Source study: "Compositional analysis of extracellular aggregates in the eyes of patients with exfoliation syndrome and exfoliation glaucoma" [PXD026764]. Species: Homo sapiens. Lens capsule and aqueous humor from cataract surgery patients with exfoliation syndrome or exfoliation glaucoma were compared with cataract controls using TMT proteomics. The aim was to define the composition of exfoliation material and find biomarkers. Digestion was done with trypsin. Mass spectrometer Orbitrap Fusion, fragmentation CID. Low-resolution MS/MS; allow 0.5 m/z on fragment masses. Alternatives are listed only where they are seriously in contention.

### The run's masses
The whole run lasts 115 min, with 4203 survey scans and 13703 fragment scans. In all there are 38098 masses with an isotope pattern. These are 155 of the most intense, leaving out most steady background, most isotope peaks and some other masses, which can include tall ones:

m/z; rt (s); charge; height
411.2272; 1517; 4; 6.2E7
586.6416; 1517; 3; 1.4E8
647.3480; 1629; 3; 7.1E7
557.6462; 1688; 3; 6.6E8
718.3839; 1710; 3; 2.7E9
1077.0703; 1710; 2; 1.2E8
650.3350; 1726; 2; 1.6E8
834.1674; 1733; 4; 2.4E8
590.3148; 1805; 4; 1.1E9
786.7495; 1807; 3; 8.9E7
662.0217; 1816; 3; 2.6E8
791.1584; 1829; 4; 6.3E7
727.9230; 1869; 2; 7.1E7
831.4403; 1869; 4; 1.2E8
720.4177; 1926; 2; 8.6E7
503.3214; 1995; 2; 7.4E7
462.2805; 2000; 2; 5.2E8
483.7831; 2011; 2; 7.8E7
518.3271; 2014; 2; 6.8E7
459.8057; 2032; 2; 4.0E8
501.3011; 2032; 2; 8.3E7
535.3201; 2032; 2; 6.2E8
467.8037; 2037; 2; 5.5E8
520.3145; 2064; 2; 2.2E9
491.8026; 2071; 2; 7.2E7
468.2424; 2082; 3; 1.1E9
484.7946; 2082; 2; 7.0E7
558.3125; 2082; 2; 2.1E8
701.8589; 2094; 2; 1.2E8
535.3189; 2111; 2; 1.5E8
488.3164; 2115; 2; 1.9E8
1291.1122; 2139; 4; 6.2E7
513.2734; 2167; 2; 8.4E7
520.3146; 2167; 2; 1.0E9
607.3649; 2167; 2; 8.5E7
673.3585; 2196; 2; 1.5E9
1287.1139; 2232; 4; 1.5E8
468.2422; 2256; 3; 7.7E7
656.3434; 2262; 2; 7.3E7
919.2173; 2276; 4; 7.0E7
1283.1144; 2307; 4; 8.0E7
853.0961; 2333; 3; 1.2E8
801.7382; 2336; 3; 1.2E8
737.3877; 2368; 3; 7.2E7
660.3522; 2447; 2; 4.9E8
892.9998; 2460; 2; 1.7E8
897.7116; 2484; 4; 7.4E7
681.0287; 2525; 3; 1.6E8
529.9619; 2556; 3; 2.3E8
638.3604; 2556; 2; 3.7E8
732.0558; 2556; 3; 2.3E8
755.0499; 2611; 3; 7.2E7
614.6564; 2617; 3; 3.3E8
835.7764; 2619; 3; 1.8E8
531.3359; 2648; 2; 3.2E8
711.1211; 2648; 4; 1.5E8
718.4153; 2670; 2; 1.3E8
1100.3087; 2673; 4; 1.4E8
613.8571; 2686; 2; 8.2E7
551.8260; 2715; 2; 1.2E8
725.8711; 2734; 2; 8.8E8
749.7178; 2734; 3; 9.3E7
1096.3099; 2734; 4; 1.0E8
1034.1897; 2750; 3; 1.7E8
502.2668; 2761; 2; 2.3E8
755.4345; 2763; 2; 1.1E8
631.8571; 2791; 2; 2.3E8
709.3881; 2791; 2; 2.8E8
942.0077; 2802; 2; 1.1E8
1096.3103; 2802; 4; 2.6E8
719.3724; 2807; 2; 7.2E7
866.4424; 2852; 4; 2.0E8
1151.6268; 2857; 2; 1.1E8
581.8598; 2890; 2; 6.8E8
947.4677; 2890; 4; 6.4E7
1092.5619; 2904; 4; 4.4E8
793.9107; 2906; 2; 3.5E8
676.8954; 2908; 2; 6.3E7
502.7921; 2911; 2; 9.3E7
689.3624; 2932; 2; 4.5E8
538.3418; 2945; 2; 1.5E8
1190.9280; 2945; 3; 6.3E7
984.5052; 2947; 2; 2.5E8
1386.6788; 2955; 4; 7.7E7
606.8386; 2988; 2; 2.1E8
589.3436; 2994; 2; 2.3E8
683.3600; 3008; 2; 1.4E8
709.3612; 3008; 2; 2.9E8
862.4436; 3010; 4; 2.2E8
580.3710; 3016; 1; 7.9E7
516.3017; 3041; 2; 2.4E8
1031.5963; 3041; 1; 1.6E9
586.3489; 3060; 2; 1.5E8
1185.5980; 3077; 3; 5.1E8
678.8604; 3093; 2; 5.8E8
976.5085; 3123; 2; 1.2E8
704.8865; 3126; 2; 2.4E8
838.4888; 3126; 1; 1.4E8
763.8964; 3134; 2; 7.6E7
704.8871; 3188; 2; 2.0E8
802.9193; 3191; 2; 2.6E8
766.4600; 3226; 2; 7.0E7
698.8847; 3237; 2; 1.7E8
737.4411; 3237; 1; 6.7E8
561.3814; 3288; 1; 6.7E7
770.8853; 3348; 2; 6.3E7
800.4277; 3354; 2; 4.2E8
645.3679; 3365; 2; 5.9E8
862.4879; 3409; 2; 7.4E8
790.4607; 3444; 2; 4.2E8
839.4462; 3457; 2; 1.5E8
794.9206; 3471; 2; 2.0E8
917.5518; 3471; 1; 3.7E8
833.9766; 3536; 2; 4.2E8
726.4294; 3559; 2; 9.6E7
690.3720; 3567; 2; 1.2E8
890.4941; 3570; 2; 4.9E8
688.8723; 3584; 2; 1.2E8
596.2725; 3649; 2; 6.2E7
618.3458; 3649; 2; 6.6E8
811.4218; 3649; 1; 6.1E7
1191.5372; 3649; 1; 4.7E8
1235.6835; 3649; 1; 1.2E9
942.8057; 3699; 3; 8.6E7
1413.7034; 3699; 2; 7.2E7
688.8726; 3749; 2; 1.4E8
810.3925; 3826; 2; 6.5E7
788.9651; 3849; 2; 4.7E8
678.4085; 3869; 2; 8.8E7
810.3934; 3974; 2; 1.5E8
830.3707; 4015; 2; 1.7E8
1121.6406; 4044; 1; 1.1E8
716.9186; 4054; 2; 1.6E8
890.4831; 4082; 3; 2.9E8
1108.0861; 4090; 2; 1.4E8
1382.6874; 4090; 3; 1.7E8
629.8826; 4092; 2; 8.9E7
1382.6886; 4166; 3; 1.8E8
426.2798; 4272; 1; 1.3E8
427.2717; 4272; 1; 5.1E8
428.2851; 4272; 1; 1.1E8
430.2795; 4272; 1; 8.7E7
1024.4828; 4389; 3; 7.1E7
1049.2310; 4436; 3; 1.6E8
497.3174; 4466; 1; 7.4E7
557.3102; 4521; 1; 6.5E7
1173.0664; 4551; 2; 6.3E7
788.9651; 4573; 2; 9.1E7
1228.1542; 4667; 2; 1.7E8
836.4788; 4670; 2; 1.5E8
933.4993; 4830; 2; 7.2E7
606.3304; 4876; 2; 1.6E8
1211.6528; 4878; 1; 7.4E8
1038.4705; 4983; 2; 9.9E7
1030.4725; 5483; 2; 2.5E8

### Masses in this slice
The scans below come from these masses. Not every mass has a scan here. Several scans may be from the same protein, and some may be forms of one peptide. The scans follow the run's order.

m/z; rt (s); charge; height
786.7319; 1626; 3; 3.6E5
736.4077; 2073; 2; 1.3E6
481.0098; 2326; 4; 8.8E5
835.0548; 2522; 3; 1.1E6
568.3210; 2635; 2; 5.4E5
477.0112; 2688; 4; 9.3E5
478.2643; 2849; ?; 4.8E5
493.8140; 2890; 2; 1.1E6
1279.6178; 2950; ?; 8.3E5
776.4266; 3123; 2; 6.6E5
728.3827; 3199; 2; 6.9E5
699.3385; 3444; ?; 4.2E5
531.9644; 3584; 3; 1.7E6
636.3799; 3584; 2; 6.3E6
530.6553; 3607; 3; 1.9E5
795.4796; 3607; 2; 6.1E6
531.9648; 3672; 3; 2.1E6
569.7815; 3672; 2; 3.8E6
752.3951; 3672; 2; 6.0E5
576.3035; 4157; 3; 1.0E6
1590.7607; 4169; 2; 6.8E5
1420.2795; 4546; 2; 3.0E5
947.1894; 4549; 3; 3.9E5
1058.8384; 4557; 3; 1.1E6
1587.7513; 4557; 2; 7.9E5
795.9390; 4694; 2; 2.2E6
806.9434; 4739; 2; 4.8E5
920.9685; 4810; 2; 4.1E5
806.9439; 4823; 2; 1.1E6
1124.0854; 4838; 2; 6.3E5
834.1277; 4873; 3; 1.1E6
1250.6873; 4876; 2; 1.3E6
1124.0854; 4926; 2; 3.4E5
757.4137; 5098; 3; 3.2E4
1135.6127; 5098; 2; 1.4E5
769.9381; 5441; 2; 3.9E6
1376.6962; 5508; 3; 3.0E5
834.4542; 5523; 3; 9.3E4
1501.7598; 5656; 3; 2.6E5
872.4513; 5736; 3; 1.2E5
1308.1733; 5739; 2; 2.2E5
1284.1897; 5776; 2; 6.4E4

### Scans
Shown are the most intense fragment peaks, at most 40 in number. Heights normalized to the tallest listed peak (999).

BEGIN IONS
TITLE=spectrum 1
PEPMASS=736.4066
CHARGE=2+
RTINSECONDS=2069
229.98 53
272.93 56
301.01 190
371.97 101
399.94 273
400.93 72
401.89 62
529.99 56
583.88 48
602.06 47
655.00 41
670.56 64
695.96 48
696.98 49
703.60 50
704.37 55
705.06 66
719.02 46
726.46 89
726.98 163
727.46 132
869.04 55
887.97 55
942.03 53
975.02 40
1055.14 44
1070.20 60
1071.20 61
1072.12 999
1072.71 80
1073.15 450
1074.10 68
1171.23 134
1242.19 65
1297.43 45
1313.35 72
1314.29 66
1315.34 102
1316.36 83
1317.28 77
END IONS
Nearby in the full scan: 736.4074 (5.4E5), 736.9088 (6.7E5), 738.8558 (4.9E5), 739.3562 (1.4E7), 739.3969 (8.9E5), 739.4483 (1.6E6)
Ion assignments: y11 (1072.12), b2 (399.94), b1 (301.01), parent-18^2+ (726.98), y12 (1171.23), a2 (371.97), b2 isotope (400.93), a1 (272.93), b12 (1297.43), y11-17 (1055.14), y10 (975.02)
Candidate sequences:
1) (+229.16)-AVPSPVSNSASAR (0.45)
2) something unlisted (0.55)
Protein: Laminin subunit beta-2 (LAMB2, P55268), if the peptide is right

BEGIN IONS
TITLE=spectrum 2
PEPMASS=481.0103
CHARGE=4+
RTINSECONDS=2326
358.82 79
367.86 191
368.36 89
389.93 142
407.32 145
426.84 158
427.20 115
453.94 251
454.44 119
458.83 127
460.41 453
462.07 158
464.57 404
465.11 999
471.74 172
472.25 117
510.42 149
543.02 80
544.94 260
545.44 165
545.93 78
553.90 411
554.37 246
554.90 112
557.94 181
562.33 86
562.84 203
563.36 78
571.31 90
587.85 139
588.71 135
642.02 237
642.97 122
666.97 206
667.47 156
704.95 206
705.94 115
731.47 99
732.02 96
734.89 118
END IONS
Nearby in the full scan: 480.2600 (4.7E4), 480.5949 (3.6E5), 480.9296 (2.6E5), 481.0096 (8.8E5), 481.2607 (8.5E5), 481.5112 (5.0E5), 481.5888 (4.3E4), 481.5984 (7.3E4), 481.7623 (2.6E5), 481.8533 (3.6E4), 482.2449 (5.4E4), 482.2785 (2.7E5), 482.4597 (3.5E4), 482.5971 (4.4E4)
Ion assignments: b8^2+ (553.90), b4 (642.02), b10^2+ (666.97), b7^2+ (510.42), y4 (587.85), y3 (458.83), b4 isotope (642.97), b3 (543.02), y5^2+ (358.82)
Candidate sequences:
1) (+229.16)-VITVHQISPEEM(+15.99)HR (0.95)
Protein: Beta-1,3-galactosyltransferase 1 (B3GALT1, Q9Y5Z6)

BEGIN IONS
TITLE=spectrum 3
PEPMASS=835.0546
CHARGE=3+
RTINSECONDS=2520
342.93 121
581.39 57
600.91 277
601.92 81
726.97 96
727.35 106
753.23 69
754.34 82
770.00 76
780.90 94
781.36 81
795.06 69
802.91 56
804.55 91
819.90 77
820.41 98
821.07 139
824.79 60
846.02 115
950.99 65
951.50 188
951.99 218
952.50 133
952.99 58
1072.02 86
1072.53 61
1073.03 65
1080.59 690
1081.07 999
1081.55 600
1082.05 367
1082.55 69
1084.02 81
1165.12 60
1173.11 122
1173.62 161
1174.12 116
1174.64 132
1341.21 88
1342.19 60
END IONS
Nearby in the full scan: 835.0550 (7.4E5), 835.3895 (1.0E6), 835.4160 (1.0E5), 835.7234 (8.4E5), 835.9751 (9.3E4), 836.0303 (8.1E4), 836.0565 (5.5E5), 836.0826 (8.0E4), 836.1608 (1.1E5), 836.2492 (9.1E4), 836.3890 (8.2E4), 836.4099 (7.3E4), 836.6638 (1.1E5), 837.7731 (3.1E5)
Ion assignments: y19^2+ (1081.07), y6 (600.91), b14^2+ (951.99), b1 (342.93), b6 (846.02), y12 (1341.21), y19-18^2+ or y19-17^2+ (1072.02), y10 (1084.02), y6 isotope (601.92), y17^2+ (950.99), b19^2+ (1165.12), y12 isotope (1342.19), b8^2+ (581.39)
Candidate sequences:
1) (+229.16)-LPYGGQ(+0.98)C(+57.02)RPC(+57.02)PC(+57.02)PEGPGSQR (0.35)
2) (+229.16)-LPYGGQC(+57.02)RPC(+57.02)PC(+57.02)PEGPGSQ(+0.98)R (0.15)
3) something unlisted (0.50)
Localization is not certain.
Protein: Laminin subunit beta-2 (LAMB2, P55268), if the peptide is right

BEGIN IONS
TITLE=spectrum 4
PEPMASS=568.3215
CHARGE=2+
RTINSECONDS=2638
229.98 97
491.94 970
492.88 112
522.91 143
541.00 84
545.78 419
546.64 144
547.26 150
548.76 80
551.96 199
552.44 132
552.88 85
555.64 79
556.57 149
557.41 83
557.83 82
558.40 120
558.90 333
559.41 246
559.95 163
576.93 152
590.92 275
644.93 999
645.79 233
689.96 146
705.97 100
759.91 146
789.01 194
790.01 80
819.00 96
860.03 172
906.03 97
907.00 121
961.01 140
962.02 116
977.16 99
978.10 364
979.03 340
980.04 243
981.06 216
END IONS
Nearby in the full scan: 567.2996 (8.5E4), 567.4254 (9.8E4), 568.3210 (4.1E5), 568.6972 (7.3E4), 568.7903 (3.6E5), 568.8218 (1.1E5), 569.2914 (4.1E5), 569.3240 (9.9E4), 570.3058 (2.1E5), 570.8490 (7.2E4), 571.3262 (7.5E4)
Ion assignments: b5 (789.01), b6 (860.03), y5 (576.93), b4 (689.96), y6 (705.97), y7 (819.00), b3-18 (541.00), b5 isotope (790.01)
Candidate sequences:
1) (+229.16)-SIEMVATR (0.85)
2) something unlisted (0.15)
Protein: Laminin subunit beta-2 (LAMB2, P55268)

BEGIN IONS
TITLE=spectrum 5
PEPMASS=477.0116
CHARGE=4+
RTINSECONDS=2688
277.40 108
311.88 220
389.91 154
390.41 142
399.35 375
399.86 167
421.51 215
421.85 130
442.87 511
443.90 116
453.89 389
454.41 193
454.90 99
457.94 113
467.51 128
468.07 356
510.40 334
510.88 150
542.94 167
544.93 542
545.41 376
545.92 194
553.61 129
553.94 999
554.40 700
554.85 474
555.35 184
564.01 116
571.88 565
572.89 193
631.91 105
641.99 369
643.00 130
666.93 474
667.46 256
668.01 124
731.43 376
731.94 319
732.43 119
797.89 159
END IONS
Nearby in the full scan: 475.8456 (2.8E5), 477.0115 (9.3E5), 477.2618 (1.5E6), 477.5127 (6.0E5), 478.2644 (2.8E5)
Against scan 2, this peptide measures about 15.99 Da lighter. Recurring here: that scan's b3, b4, b7^2+, b8^2+ and b10^2+. Shifted by that mass: that scan's y3 to 442.87, y4 to 571.88.
Ion assignments: b8^2+ (553.94), y4 (571.88), y3 (442.87), b10^2+ (666.93), b6^2+ (453.89), b11^2+ (731.43), y6^2+ (399.35), b4 (641.99), b7^2+ (510.40), y2 (311.88), y4 isotope (572.89), b3 (542.94), y6 (797.89), b5^2+ (389.91), y10^3+ (421.85), b4 isotope (643.00), y3 isotope (443.90), y10^2+ (631.91)
Candidate sequences:
1) (+229.16)-VITVHQISPEEMHR (0.99)
Protein: Beta-1,3-galactosyltransferase 1 (B3GALT1, Q9Y5Z6)

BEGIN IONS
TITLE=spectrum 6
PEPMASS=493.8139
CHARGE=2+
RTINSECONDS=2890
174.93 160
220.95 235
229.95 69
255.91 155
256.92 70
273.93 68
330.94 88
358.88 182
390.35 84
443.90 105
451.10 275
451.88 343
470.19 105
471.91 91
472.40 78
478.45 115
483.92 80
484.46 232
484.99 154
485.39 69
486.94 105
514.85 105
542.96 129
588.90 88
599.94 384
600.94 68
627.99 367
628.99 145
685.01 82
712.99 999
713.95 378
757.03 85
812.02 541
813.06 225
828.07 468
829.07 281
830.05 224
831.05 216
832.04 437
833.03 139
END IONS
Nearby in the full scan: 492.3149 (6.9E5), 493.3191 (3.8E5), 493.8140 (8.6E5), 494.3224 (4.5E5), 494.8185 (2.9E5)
Ion assignments: b5 (712.99), b6 (812.02), b4 (599.94), b5 isotope (713.95), y6 (627.99), parent-18^2+ (484.46), b6 isotope (813.06), b1 (358.88), y1 (174.93), y2-18 (255.91), y6 isotope (628.99), b3 (542.96), y5 or a3 (514.85), y4 or a2 (443.90), b2 (471.91), a1 (330.94), b4 isotope (600.94), y2 (273.93)
Candidate sequences:
1) (+229.16)-EIAGLVR (0.90)
Protein: Lysophospholipase D GDPD3 (GDPD3, Q7L5L3)

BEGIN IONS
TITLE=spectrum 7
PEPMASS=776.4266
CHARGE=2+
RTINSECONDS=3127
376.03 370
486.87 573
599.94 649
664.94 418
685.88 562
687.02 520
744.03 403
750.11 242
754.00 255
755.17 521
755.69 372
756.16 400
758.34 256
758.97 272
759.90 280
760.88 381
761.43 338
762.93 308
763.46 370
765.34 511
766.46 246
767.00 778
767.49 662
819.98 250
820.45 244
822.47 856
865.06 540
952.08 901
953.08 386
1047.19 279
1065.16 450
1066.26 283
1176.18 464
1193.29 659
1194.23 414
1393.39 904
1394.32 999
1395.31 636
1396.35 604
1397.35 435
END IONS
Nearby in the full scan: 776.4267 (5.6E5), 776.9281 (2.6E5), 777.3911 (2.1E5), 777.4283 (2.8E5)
Ion assignments: y6 (952.08), parent-18^2+ (767.00), y9 (1193.29), b4 (599.94), b3 (486.87), y5 (865.06), b9 (1176.18), y7 (1065.16), y3 (664.94), y9 isotope (1194.23), y6 isotope (953.08), y1 (376.03), y7 isotope (1066.26), b8 (1047.19)
Candidate sequences:
1) (+229.16)-EGALSSLC(+57.02)EK(+229.16) (0.99)
Protein: Laminin subunit beta-2 (LAMB2, P55268)

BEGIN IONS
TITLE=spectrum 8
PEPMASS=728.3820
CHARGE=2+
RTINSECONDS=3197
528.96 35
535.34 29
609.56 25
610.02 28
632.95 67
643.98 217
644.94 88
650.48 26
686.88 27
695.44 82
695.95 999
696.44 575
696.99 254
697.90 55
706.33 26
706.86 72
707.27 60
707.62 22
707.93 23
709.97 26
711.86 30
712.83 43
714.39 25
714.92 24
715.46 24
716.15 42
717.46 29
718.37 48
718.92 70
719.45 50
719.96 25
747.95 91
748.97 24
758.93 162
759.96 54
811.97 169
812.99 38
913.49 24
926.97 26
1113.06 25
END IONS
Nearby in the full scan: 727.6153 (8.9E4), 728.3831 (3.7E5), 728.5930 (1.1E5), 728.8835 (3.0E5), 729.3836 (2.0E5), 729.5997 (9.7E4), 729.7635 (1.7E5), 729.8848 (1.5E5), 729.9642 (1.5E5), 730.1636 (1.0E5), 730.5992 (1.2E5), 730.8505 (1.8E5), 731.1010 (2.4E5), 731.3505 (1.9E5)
Ion assignments: b3 (643.98), y5 (811.97), b4 (758.93), b3 isotope (644.94), b4 isotope (759.96), y5 isotope (812.99), b2 (528.96), y6 (926.97), y7 (1113.06)
Candidate sequences:
1) (+229.16)-IWN(+0.98)DM(+15.99)SSK(+229.16) (0.90)
Protein: Beta-1,3-galactosyltransferase 1 (B3GALT1, Q9Y5Z6)

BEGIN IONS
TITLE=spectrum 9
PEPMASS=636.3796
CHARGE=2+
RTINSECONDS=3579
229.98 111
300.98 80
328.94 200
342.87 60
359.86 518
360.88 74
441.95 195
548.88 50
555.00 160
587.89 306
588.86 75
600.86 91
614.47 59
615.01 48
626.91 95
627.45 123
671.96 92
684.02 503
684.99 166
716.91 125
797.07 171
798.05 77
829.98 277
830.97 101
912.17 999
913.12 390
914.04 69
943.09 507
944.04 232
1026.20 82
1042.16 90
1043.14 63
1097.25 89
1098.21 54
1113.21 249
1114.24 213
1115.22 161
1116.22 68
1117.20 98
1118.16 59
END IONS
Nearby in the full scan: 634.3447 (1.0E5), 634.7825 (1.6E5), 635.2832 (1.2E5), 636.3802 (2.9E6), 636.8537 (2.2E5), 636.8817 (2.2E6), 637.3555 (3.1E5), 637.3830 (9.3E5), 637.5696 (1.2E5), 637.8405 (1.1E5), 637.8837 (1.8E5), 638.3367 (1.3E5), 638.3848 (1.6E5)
Ion assignments: b6 (912.17), y3 (359.86), y8 (943.09), b4 (684.02), b6 isotope (913.12), y5 (587.89), y7 (829.98), y8 isotope (944.04), b1 (328.94), b2 (441.95), b5 (797.07), b4 isotope (684.99), b3 (555.00), y6 (716.91), y7 isotope (830.97), parent-18^2+ (626.91), b8 (1097.25), b7 (1026.20), a1 (300.98), b5 isotope (798.05), y5 isotope (588.86), y3 isotope (360.88), y3-17 (342.87), b8 isotope (1098.21)
Candidate sequences:
1) (+229.16)-VILEIDNAR (0.99)
Protein: Keratin, type I cytoskeletal 13 (KRT13, P13646) (or a close relative), a common contaminant

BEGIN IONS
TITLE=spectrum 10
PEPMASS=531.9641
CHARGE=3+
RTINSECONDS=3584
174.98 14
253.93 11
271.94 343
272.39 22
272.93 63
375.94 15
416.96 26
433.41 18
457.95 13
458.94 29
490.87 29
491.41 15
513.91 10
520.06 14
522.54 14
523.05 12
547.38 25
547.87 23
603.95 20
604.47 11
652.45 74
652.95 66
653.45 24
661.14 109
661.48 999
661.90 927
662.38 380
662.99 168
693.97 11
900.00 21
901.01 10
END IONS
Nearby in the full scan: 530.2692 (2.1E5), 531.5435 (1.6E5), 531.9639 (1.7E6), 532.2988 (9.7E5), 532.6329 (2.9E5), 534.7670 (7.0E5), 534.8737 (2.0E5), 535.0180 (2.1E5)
Ion assignments: b10^2+ (661.48), y2 (271.94), b10-18^2+ (652.95), b8^2+ (547.87)
Candidate sequences:
1) (+229.16)-LHTLGDN(+0.98)LLDPR (0.75)
2) something unlisted (0.25)
Protein: Laminin subunit beta-2 (LAMB2, P55268), if the peptide is right

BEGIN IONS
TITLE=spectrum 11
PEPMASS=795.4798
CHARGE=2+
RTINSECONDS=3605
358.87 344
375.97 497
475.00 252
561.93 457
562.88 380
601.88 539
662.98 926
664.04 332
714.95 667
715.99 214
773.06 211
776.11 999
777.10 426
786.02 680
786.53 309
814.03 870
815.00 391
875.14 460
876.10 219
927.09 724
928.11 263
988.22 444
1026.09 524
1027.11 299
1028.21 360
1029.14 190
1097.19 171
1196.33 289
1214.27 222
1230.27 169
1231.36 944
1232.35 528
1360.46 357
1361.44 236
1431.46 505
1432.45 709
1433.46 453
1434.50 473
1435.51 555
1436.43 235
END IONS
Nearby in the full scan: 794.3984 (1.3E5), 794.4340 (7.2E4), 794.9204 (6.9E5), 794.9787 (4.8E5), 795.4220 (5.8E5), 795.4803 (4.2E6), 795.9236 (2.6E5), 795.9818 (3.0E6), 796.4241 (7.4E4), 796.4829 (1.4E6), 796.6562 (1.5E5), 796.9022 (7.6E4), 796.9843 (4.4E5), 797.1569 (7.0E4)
Ion assignments: y5 (776.11), y10 (1231.36), y4 (662.98), b6 (814.03), b7 (927.09), parent-18^2+ (786.02), b5 (714.95), b4 (601.88), y10 isotope (1232.35), y1 (375.97), y6 (875.14), y3 (561.93), y7 (988.22), y5 isotope (777.10), b6 isotope (815.00), b8 (1028.21), b1 (358.87), y4 isotope (664.04), b10-18 (1196.33), b7 isotope (928.11), y2 (475.00), b10 (1214.27), y6 isotope (876.10), b5 isotope (715.99), b8 isotope (1029.14), b9-18 (1097.19)
Candidate sequences:
1) (+229.16)-Q(+0.98)GGELVITSVK(+229.16) (0.99)
Protein: Secreted frizzled-related protein 2 (SFRP2, Q96HF1)

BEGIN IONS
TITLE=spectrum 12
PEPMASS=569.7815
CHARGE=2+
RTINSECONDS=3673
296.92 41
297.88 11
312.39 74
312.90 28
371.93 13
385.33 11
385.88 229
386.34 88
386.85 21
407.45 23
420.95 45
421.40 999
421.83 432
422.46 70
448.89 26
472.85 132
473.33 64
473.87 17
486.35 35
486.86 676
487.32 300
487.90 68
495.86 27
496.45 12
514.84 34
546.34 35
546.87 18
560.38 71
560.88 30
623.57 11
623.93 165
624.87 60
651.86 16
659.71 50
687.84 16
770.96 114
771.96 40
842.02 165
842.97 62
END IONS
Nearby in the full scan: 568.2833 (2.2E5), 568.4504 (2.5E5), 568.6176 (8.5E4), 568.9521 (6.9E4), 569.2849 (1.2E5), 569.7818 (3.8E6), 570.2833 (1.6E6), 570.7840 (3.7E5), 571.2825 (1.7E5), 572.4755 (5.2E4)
Ion assignments: b6^2+ (421.40), b3 (486.86), b5^2+ (385.88), b4 (623.93), b6 (842.02), b5 (770.96), parent-18^2+ (560.38), b6 isotope (842.97), b4 isotope (624.87), y2 (296.92), b5 isotope (771.96), y4 (514.84)
Candidate sequences:
1) (+229.16)-AGEHFAMF (0.85)
2) something unlisted (0.15)
Protein: Galactose-3-O-sulfotransferase 3 (GAL3ST3, Q96A11)

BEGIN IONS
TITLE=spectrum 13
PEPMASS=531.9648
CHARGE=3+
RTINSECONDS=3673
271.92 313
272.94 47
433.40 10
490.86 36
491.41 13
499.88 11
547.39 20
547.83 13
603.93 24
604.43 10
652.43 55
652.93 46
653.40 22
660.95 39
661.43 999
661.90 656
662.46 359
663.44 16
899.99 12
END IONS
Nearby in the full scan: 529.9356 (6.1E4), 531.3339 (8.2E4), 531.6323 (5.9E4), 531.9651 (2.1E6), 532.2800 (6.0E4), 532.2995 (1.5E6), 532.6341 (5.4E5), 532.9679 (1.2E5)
Ion assignments: b10^2+ (661.43), y2 (271.92), b10-18^2+ (652.43), b7^2+ (490.86), b9^2+ (603.93), b8^2+ (547.39)
Candidate sequences:
1) (+229.16)-LHTLGDN(+0.98)LLDPR (0.80)
2) something unlisted (0.20)
Protein: Laminin subunit beta-2 (LAMB2, P55268), if the peptide is right

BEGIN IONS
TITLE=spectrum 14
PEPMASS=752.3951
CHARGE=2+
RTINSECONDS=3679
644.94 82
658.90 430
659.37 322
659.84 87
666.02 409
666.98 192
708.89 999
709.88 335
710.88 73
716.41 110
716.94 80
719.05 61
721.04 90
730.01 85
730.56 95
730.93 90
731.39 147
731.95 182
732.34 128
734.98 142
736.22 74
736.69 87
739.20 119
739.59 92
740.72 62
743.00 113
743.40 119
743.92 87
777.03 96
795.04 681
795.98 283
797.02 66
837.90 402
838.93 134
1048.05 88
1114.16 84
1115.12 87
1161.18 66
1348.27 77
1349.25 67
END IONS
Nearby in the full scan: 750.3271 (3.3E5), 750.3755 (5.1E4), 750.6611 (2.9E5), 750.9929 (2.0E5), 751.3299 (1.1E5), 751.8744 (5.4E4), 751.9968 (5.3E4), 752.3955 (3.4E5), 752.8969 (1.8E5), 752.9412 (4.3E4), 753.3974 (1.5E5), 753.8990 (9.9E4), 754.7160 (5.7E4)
Ion assignments: b4 (708.89), y7 (795.04), b9^2+ (658.90), y6 (666.02), b5 (837.90), b4 isotope (709.88), y7 isotope (795.98), y6 isotope (666.98), b5 isotope (838.93), parent-18^2+ (743.00), y7-18 (777.03), b7 (1048.05), y10 (1114.16), b8 (1161.18)
Candidate sequences:
1) (+229.16)-C(+57.02)FGDEPLLRPA (0.95)
Protein: Galactose-3-O-sulfotransferase 3 (GAL3ST3, Q96A11)

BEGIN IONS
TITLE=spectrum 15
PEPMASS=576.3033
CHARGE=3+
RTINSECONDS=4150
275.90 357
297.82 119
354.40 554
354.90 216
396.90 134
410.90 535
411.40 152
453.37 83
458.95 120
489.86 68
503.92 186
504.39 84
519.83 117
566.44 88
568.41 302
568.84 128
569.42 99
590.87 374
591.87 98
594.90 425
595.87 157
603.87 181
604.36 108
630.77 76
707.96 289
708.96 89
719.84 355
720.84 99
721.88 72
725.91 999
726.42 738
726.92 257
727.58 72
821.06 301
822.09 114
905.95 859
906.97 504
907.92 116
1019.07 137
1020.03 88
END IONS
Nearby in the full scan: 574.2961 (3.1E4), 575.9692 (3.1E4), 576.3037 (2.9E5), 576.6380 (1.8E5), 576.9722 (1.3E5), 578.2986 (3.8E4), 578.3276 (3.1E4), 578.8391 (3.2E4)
Ion assignments: b10^2+ (725.91), y7 (905.95), b4^2+ (354.40), b5^2+ (410.90), y7 isotope (906.97), b3 (594.90), y5 (590.87), y2 (275.90), y6 (719.84), b7^2+ (568.41), b5 (821.06), b4 (707.96), b6^2+ (503.92), b8^2+ (603.87), b3 isotope (595.87), y8 (1019.07), b3^2+ (297.82), y4 (519.83), b5 isotope (822.09), y6 isotope (720.84), y5 isotope (591.87), b4 isotope (708.96), y9^2+ (566.44), y8 isotope (1020.03), y7^2+ (453.37)
Candidate sequences:
1) (+229.16)-LDHLIWEAEDTR (0.99)
Protein: Laminin subunit beta-2 (LAMB2, P55268)

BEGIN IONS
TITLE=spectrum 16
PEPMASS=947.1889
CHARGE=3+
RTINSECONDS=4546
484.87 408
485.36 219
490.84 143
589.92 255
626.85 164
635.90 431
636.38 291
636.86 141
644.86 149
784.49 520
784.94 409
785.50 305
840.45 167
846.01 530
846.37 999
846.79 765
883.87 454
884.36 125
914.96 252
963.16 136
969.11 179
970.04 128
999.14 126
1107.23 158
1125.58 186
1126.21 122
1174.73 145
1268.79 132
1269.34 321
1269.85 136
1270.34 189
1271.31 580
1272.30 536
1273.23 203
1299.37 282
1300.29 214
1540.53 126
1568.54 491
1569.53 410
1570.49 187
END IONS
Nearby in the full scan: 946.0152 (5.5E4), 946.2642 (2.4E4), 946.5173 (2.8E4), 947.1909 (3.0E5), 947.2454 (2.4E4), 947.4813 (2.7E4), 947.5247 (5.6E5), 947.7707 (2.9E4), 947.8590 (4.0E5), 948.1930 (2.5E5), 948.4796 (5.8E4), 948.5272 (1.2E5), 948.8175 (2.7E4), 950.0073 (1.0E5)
Ion assignments: y20^3+ (846.37), b10 (1271.31), b10 isotope (1272.30), y12^2+ (784.49), y12 (1568.54), b15^2+ (883.87), b10^2+ (635.90), y12 isotope (1569.53), y20^2+ (1269.34), y9 (1299.37), y3 (589.92), y9 isotope (1300.29), b19^2+ (1125.58), b6 (626.85), y16^2+ (1107.23), b20^2+ (1174.73), y2 (490.84), y13^2+ (963.16), y14^2+ (999.14), b13 (1540.53)
Candidate sequences:
1) (+42.01)-M(+15.99)IPGGLSEAK(+229.16)PATPEIQEIVDK(+229.16) (0.90)
Protein: Cystatin-A (CSTA, P01040)

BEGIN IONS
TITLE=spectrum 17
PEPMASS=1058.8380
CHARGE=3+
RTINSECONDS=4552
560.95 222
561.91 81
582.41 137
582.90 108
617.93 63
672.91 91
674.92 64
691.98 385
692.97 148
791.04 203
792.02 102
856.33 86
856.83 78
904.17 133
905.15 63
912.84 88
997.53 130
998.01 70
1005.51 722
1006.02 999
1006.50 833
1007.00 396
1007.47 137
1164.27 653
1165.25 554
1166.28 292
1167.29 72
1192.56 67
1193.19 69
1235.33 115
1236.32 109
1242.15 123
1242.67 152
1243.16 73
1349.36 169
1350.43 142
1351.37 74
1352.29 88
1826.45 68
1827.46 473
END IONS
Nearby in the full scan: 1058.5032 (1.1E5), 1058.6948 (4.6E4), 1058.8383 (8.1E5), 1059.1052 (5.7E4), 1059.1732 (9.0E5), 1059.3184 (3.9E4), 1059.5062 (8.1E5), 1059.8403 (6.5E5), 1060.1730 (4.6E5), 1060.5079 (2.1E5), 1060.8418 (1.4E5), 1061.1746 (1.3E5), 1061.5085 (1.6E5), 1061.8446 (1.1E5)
Ion assignments: b15^2+ (1006.02), y8 (1164.27), y8 isotope (1165.25), y4 (691.98), y3 (560.95), y5 (791.04), y10 (1349.36), y4 isotope (692.97), y10 isotope (1350.43), y8^2+ (582.41), y6 (904.17), b19^2+ or y19-18^2+ (1242.15), y9 (1235.33), y9 isotope (1236.32), y5 isotope (792.02), b4 (672.91), b9 (1352.29), y3 isotope (561.91), b12^2+ (856.83), b18^2+ (1192.56), y9^2+ (617.93), y6 isotope (905.15)
Candidate sequences:
1) (+229.16)-DSLQC(+57.02)TC(+57.02)EEMNDINAPYLVMGQK(+229.16) (0.90)
Protein: Secreted frizzled-related protein 2 (SFRP2, Q96HF1)

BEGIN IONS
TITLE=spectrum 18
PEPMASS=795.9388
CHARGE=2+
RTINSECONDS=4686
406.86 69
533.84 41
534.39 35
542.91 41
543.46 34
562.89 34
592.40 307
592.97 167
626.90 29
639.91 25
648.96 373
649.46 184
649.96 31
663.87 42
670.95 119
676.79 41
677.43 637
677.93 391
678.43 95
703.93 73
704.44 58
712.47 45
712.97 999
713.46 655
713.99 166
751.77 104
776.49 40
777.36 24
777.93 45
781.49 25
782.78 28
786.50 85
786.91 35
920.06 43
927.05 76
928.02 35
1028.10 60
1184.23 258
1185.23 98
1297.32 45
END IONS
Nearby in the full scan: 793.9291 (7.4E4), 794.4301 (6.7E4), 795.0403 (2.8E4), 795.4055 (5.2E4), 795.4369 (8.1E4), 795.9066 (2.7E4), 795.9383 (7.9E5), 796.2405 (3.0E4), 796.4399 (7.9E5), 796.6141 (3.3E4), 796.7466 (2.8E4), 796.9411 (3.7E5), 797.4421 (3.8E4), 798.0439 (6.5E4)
Ion assignments: b9 (1184.23), b4 (670.95), b9 isotope (1185.23), parent-18^2+ (786.50), b6 (927.05), y4 (406.86), b7 (1028.10), b10 (1297.32), y9 (920.06), b6 isotope (928.02), y6 (562.89)
Candidate sequences:
1) (+229.16)-AQELQQTGVLGAF (0.80)
2) something unlisted (0.20)
Protein: Laminin subunit beta-2 (LAMB2, P55268), if the peptide is right

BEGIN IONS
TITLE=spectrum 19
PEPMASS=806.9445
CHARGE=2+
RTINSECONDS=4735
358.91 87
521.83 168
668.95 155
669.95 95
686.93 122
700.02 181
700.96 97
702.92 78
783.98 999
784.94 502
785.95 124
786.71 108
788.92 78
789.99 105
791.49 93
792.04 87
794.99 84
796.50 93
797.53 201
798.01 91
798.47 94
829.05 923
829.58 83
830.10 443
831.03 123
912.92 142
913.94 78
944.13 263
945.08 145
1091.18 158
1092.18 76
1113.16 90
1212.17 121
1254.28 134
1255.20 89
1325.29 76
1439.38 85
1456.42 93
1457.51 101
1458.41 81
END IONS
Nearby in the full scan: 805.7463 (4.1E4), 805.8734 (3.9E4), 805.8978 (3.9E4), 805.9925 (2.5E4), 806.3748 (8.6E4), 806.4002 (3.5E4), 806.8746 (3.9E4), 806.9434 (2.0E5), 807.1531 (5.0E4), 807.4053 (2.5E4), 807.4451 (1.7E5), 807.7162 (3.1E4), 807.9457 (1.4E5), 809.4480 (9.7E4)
Ion assignments: b4 (783.98), y7 (829.05), b4 isotope (784.94), y8 (944.13), parent-18^2+ (797.53), y6 (700.02), b2 (521.83), y9 (1091.18), b3 (668.95), y8 isotope (945.08), b5 (912.92), y10 (1254.28), b8 (1212.17), y6 isotope (700.96), b7 (1113.16), y10 isotope (1255.20), b1 (358.91), b5 isotope (913.94), y9 isotope (1092.18), b9 (1325.29)
Candidate sequences:
1) (+229.16)-EYFDESLVLLR (0.99)
Protein: Galactose-3-O-sulfotransferase 3 (GAL3ST3, Q96A11)

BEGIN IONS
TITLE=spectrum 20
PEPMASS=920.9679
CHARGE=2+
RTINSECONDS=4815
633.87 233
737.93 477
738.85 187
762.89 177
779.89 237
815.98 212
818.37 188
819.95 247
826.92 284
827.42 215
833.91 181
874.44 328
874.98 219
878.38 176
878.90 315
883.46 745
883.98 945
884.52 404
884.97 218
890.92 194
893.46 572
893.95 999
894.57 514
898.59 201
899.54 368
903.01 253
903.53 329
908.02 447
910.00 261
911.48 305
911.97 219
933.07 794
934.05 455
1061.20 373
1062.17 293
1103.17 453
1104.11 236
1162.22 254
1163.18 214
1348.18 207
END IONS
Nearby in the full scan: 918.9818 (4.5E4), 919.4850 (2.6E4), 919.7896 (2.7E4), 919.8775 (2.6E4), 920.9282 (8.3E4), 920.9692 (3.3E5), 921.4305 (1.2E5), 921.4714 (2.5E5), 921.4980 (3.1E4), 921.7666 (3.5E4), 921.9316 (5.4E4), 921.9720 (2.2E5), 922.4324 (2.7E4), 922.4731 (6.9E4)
Ion assignments: none
Candidate sequences: no reliable match

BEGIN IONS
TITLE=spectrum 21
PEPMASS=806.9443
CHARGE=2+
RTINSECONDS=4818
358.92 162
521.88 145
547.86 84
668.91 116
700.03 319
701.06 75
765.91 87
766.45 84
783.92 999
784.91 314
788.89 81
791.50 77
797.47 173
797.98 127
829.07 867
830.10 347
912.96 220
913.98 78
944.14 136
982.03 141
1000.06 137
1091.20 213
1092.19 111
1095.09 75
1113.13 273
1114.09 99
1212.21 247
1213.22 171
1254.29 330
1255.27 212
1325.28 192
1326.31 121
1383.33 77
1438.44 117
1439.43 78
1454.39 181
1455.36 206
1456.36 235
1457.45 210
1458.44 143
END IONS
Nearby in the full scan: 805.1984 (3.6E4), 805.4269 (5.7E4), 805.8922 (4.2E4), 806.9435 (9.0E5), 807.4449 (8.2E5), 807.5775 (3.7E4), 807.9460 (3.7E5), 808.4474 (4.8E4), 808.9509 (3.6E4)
Same precursor as scan 19. Recurring here: that scan's b7, b8, b9, y6, y7, y8, y9 and y10.
Ion assignments: b4 (783.92), y7 (829.07), y7 isotope (830.10), y10 (1254.29), y6 (700.03), b4 isotope (784.91), b7 (1113.13), b8 (1212.21), b5 (912.96), y9 (1091.20), y10 isotope (1255.27), b9 (1325.28), parent-18^2+ (797.47), b8 isotope (1213.22), b1 (358.92), b2 (521.88), b6-18 (982.03), b6 (1000.06), y8 (944.14), b9 isotope (1326.31), b10 (1438.44), b3 (668.91), y9 isotope (1092.19), b7 isotope (1114.09), b4-18 (765.91), b10 isotope (1439.43), b5 isotope (913.98), b7-18 (1095.09), y6 isotope (701.06)
Candidate sequences:
1) (+229.16)-EYFDESLVLLR (0.99)
Protein: Galactose-3-O-sulfotransferase 3 (GAL3ST3, Q96A11)

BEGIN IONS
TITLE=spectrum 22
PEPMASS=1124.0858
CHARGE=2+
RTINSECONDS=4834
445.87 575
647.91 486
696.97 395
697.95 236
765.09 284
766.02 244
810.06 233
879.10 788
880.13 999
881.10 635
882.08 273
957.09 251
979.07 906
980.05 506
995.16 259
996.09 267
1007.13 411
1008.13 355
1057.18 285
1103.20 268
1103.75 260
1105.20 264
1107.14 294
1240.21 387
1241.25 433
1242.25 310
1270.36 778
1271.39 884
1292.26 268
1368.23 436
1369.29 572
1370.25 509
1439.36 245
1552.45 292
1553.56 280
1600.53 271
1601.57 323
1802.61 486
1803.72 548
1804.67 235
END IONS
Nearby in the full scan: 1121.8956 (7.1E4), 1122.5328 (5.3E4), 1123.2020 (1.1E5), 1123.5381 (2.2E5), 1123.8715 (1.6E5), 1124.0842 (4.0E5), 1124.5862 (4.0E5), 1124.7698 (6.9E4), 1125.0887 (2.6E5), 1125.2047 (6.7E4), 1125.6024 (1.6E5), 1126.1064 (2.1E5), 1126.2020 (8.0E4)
Ion assignments: none
Candidate sequences: unidentified

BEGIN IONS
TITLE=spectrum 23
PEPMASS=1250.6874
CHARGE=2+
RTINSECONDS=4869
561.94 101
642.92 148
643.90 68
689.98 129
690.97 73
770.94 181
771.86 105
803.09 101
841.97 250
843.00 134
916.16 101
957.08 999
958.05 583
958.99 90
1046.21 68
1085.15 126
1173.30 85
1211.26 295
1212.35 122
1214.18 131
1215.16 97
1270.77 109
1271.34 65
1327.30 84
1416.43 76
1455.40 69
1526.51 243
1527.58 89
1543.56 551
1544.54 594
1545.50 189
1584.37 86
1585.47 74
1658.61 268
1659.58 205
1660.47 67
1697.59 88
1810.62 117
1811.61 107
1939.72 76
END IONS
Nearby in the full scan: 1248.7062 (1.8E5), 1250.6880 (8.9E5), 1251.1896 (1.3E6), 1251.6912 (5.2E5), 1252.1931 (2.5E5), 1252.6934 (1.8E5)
Ion assignments: b7 (957.08), y11 isotope (1544.54), b7 isotope (958.05), y11 (1543.56), y12 (1658.61), b6 (841.97), y11-17 (1526.51), y12 isotope (1659.58), b5 (770.94), b4 (642.92), b6 isotope (843.00), b9 (1214.18), y4 (689.98), b8 (1085.15), b14 (1810.62), b14 isotope (1811.61), b5 isotope (771.86), y6 (916.16), y5 (803.09), y3 (561.94), b9 isotope (1215.16), y11-17 isotope (1527.58), b13 (1697.59), b12 (1584.37), y8 (1173.30), b10 (1327.30), b12 isotope (1585.47), y4 isotope (690.97), b11 (1455.40), b4 isotope (643.90)
Candidate sequences:
1) (+229.16)-GQVEQAN(+0.98)QELQELIQSVK(+229.16) (0.85)
2) (+229.16)-GQVEQANQ(+0.98)ELQELIQSVK(+229.16) (0.10)
Localization is not certain.
Protein: Laminin subunit beta-2 (LAMB2, P55268)

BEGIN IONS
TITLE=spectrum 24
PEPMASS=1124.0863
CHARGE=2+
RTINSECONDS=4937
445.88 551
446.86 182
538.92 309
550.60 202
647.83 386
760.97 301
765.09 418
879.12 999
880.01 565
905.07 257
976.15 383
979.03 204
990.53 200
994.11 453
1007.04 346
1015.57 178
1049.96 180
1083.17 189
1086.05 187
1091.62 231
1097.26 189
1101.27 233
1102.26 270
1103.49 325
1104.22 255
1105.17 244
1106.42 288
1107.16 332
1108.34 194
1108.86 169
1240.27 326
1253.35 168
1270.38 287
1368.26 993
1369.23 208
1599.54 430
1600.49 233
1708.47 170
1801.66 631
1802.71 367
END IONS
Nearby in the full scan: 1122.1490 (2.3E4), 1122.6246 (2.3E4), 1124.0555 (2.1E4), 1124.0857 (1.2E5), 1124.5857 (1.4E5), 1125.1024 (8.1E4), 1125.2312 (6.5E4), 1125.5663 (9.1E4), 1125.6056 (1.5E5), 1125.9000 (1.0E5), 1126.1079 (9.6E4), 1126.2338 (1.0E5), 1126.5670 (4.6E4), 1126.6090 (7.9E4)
Ion assignments: y5 (879.12), b10 (1368.26), y13 (1801.66), y5 isotope (880.01), b2 (445.88), y6 (994.11), y11 (1599.54), y4 (765.09), b4 (647.83), y13 isotope (1802.71), b7 (1007.04), y8 (1240.27), y2 (538.92), b5 (760.97), b8-18 (1104.22), y11 isotope (1600.49), b10 isotope (1369.23), b2 isotope (446.86), b13 (1708.47), b9 (1253.35)
Candidate sequences:
1) (+229.16)-TDSDIFVN(+0.98)MDNLIYK(+229.16) (0.90)
Protein: Beta-1,3-galactosyltransferase 1 (B3GALT1, Q9Y5Z6)

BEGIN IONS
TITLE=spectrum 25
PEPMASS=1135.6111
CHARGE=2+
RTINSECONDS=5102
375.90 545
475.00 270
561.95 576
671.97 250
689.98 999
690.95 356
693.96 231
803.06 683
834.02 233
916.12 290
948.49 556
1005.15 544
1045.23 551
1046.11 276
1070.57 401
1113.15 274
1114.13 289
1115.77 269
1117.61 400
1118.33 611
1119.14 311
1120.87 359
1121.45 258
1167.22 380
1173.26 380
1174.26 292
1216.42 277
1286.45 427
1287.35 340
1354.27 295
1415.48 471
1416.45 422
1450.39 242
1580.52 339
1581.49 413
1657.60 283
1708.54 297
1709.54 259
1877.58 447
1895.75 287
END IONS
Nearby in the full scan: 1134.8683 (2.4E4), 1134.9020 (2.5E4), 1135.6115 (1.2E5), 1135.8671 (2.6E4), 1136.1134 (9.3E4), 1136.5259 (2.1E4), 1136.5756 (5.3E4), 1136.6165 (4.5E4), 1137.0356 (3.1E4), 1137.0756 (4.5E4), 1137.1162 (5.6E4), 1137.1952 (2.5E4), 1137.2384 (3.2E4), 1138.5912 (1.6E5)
Compared with scan 23, this peptide measures about 230.15 Da lighter. Recurring here: scan 23's y3, y4, y5, y6 and y8. Moved by the same mass: scan 23's b12 to 1354.27, b14 to 1580.52.
Ion assignments: y4 (689.98), y5 (803.06), y3 (561.95), y7 (1045.23), y1 (375.90), y10 (1415.48), b17-17 (1877.58), y9 (1286.45), y10 isotope (1416.45), b14 isotope (1581.49), y8 (1173.26), y4 isotope (690.95), y9 isotope (1287.35), b14 (1580.52), b15 (1708.54), b12 (1354.27), y8 isotope (1174.26), y6 (916.12), y12 (1657.60), y7 isotope (1046.11), y2 (475.00), b15 isotope (1709.54), y4-18 (671.97), b13-17 (1450.39)
Candidate sequences:
1) GQVEQANQELQELIQSVK(+229.16) (0.99)
Protein: Laminin subunit beta-2 (LAMB2, P55268)

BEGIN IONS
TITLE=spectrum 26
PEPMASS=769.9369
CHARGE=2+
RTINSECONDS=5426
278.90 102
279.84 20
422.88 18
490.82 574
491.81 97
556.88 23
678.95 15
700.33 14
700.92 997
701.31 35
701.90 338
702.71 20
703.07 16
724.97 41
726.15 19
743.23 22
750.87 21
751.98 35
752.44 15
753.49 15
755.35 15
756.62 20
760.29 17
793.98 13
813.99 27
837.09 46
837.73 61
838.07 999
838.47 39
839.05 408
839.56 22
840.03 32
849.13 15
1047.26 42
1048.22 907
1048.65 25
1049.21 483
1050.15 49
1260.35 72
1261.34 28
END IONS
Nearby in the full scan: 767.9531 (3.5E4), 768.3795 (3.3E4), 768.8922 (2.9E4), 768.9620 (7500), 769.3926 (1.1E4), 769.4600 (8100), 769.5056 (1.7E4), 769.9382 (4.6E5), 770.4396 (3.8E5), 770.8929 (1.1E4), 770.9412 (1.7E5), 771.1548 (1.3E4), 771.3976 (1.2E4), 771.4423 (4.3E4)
Ion assignments: none
Candidate sequences: no reliable match

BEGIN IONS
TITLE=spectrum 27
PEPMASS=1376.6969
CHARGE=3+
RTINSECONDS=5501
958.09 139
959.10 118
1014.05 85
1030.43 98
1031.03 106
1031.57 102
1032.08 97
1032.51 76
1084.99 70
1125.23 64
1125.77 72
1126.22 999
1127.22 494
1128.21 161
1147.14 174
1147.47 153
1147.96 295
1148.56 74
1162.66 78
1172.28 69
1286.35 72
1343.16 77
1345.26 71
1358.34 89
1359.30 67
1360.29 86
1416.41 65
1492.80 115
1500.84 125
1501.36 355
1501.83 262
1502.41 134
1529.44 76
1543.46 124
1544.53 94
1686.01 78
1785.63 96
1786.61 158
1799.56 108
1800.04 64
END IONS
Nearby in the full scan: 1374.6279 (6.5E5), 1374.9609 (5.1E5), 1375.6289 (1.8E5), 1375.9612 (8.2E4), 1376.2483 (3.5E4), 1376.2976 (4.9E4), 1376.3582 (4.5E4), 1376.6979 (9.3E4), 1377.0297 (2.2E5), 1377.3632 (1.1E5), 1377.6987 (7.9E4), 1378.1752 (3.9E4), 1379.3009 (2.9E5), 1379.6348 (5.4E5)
Ion assignments: b8 (1126.22), b8 isotope (1127.22), y25^2+ (1501.36), y8 (958.09), y13 (1543.46), b29^2+ (1799.56), y15 (1785.63), y13 isotope (1544.53), y19^2+ (1125.77), y11 (1286.35), y10 (1172.28)
Candidate sequences:
1) (+229.16)-ILDVNDNIPYM(+15.99)EQSSYTIEIQENTLNSNLLEIR at M+1 (0.35)
2) (+229.16)-ILDVNDNIP(+15.99)YMEQSSYTIEIQENTLNSNLLEIR at M+1 (0.20)
3) something unlisted (0.45)
Localization is not certain.
Protein: Desmoglein-1 (DSG1, Q02413), a common contaminant, if the peptide is right

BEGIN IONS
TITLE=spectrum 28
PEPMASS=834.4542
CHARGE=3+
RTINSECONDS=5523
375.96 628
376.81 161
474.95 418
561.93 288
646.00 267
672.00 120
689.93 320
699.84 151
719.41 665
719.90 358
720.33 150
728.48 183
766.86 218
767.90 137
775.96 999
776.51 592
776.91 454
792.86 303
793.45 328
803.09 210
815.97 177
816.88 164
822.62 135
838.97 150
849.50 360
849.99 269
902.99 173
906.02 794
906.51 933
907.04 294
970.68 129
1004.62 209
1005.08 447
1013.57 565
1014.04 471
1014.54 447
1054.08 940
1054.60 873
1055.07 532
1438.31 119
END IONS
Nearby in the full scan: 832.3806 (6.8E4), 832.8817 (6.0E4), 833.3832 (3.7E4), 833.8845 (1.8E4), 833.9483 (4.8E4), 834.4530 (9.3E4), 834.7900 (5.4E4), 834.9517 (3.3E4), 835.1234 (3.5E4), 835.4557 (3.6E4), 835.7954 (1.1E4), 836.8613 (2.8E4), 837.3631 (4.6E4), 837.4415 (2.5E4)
Ion assignments: none
Candidate sequences: no confident match

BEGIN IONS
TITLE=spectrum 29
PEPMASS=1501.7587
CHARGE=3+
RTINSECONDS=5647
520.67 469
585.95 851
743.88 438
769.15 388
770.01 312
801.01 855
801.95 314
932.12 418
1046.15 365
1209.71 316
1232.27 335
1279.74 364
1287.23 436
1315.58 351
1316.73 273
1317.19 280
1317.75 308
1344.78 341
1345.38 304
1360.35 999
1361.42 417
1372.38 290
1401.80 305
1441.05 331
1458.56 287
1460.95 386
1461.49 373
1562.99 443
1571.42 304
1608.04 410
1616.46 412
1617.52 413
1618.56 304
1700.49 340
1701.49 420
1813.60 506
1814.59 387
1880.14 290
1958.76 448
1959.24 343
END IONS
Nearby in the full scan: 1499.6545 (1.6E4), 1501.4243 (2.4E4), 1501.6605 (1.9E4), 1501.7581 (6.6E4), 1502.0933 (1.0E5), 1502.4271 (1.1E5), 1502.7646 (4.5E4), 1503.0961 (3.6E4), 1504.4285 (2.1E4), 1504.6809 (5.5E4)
Ion assignments: b9 (1360.35), y8 (801.01), y5 (585.95), y17 (1813.60), b35^2+ (1958.76), y12 (1287.23), y16 isotope (1701.49), b6 (932.12), b9 isotope (1361.42), b12 isotope (1617.52), b12 (1616.46), b28^2+ (1608.04), b5 (769.15), y17 isotope (1814.59), b7 (1046.15), b23^2+ (1344.78), y16 (1700.49), b8 (1232.27), b20^2+ (1209.71), y8 isotope (801.95), b24^2+ (1401.80), y31^2+ (1571.42), b33^2+ (1880.14)
Candidate sequences:
1) (+229.16)-QGQIIYNWQGAQSTQDEVAASAILTAQLDEELGGTPVQSR at M+1 (0.85)
2) something unlisted (0.15)
Protein: Gelsolin (GSN, P06396)

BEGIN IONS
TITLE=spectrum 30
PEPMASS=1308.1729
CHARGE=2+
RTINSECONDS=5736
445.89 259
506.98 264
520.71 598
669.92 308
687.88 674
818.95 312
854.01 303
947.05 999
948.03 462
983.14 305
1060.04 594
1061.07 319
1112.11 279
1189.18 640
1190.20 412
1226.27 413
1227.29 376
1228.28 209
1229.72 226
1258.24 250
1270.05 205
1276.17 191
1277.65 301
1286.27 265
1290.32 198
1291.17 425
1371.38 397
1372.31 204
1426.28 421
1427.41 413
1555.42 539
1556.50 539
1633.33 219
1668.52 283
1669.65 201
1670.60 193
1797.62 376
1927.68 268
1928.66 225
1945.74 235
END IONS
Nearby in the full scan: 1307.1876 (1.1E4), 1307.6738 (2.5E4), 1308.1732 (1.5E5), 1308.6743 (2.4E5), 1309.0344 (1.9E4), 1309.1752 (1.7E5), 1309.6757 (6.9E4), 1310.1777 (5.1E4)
Ion assignments: b6 (947.05), b4 (687.88), b8 (1189.18), y11 (1555.42), y11 isotope (1556.50), b6 isotope (948.03), y10 (1426.28), y8 (1226.27), y10 isotope (1427.41), b8 isotope (1190.20), b10-18 (1371.38), y8 isotope (1227.29), b5 (818.95), y6 (983.14), y5 (854.01), y12 (1668.52), y7 (1112.11), y14 (1927.68), y2 (506.98), b2 (445.89), b9-18 (1258.24), b15 (1945.74), y14 isotope (1928.66), y12 isotope (1669.65), b9 (1276.17)
Candidate sequences:
1) (+229.16)-TDLEMQIESLNEELAYMK(+229.16) (0.99)
Protein: Keratin, type I cytoskeletal 13 (KRT13, P13646) (or a close relative), a common contaminant

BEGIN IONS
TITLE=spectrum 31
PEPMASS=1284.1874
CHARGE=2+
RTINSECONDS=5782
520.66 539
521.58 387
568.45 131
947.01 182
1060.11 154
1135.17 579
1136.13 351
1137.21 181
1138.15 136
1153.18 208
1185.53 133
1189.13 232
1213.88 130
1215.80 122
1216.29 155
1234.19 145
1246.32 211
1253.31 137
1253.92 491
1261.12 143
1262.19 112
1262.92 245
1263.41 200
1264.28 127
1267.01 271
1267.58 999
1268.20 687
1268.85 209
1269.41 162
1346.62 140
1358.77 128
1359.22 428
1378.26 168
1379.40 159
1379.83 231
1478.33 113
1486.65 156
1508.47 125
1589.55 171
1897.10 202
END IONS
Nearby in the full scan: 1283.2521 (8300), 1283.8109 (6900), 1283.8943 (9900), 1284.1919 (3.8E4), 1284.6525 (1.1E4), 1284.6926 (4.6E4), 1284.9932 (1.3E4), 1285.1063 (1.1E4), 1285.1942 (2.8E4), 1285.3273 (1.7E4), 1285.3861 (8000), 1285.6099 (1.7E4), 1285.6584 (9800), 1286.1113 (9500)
Ion assignments: b10 (1359.22), b8 (1189.13), b9 (1246.32), b6 (947.01), b7 (1060.11)
Candidate sequences:
1) (+229.16)-TDLEMQIEGLNEELAYLK(+229.16) (0.25)
2) something unlisted (0.75)
Protein: Keratin, type I cytoskeletal 15 (KRT15, P19012) (or a close relative), a common contaminant, if the peptide is right

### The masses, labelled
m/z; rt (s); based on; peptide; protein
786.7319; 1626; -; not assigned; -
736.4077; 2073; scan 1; (+229.16)-AVPSPVSNSASAR (only a guess); LAMB2, if the peptide is right
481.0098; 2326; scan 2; (+229.16)-VITVHQISPEEM(+15.99)HR; B3GALT1
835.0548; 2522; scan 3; (+229.16)-LPYGGQ(+0.98)C(+57.02)RPC(+57.02)PC(+57.02)PEGPGSQR (only a guess); LAMB2, if the peptide is right
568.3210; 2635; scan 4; (+229.16)-SIEMVATR; LAMB2
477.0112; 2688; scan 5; (+229.16)-VITVHQISPEEMHR; B3GALT1
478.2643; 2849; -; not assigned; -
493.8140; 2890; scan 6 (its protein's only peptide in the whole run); (+229.16)-EIAGLVR; GDPD3 (rests on one peptide)
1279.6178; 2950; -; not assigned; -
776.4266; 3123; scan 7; (+229.16)-EGALSSLC(+57.02)EK(+229.16); LAMB2
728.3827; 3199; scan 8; (+229.16)-IWN(+0.98)DM(+15.99)SSK(+229.16); B3GALT1
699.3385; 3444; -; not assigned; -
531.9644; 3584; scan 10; (+229.16)-LHTLGDN(+0.98)LLDPR (uncertain); LAMB2, if the peptide is right
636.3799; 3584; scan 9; (+229.16)-VILEIDNAR; KRT13 (or a close relative), a contaminant
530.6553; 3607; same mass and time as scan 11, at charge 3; (+229.16)-Q(+0.98)GGELVITSVK(+229.16); SFRP2
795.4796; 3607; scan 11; (+229.16)-Q(+0.98)GGELVITSVK(+229.16); SFRP2
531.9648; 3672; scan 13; (+229.16)-LHTLGDN(+0.98)LLDPR (uncertain); LAMB2, if the peptide is right
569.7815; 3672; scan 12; (+229.16)-AGEHFAMF; GAL3ST3
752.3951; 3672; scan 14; (+229.16)-C(+57.02)FGDEPLLRPA; GAL3ST3
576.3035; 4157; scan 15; (+229.16)-LDHLIWEAEDTR; LAMB2
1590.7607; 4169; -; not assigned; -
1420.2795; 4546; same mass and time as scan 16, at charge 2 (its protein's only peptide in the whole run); (+42.01)-M(+15.99)IPGGLSEAK(+229.16)PATPEIQEIVDK(+229.16); CSTA (rests on one peptide)
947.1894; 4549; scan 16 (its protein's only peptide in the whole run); (+42.01)-M(+15.99)IPGGLSEAK(+229.16)PATPEIQEIVDK(+229.16); CSTA (rests on one peptide)
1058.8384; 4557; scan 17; (+229.16)-DSLQC(+57.02)TC(+57.02)EEMNDINAPYLVMGQK(+229.16); SFRP2
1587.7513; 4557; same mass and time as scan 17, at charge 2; (+229.16)-DSLQC(+57.02)TC(+57.02)EEMNDINAPYLVMGQK(+229.16); SFRP2
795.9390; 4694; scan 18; (+229.16)-AQELQQTGVLGAF (uncertain); LAMB2, if the peptide is right
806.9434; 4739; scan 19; (+229.16)-EYFDESLVLLR; GAL3ST3
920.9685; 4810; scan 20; not assigned; -
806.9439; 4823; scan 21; (+229.16)-EYFDESLVLLR; GAL3ST3
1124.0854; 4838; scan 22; not assigned; -
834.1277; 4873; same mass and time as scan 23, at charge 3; (+229.16)-GQVEQAN(+0.98)QELQELIQSVK(+229.16) (site uncertain); LAMB2
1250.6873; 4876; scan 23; (+229.16)-GQVEQAN(+0.98)QELQELIQSVK(+229.16) (site uncertain); LAMB2
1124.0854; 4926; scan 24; (+229.16)-TDSDIFVN(+0.98)MDNLIYK(+229.16); B3GALT1
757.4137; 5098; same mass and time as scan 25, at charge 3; GQVEQANQELQELIQSVK(+229.16); LAMB2
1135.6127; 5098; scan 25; GQVEQANQELQELIQSVK(+229.16); LAMB2
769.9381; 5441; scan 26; not assigned; -
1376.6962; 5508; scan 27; (+229.16)-ILDVNDNIPYM(+15.99)EQSSYTIEIQENTLNSNLLEIR at M+1 (only a guess); DSG1, a contaminant, if the peptide is right
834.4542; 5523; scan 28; not assigned; -
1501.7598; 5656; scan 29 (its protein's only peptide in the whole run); (+229.16)-QGQIIYNWQGAQSTQDEVAASAILTAQLDEELGGTPVQSR at M+1; GSN (rests on one peptide)
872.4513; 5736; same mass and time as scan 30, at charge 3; (+229.16)-TDLEMQIESLNEELAYMK(+229.16); KRT13 (or a close relative), a contaminant
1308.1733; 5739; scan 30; (+229.16)-TDLEMQIESLNEELAYMK(+229.16); KRT13 (or a close relative), a contaminant
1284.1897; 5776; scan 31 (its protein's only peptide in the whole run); (+229.16)-TDLEMQIEGLNEELAYLK(+229.16) (only a guess); KRT15 (or a close relative), a contaminant, if the peptide is right (rests on one peptide)

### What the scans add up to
- Scans 2, 5, 8 and 24: 3 peptides of Beta-1,3-galactosyltransferase 1 (B3GALT1, Q9Y5Z6). These scans cover residues 176-190 and 300-321 of its 326 residues.
- Scans 4, 7, 15, 23 and 25: 4 peptides of Laminin subunit beta-2 (LAMB2, P55268). These scans cover residues 564-575, 836-845, 1503-1520 and 1532-1539 of its 1798 residues. Scans 1, 3, 10, 13 and 18 may belong here too.
- Scans 9 and 30: 2 peptides of Keratin, type I cytoskeletal 13 (KRT13, P13646), a common contaminant. These scans cover residues 176-184 and 223-240 of its 458 residues. Each could also come from a close relative.
- Scans 11 and 17: 2 peptides of Secreted frizzled-related protein 2 (SFRP2, Q96HF1). These scans cover residues 241-274 of its 295 residues.
- Scans 12, 14, 19 and 21: 3 peptides of Galactose-3-O-sulfotransferase 3 (GAL3ST3, Q96A11). These scans cover residues 193-200, 242-252 and 335-345 of its 431 residues.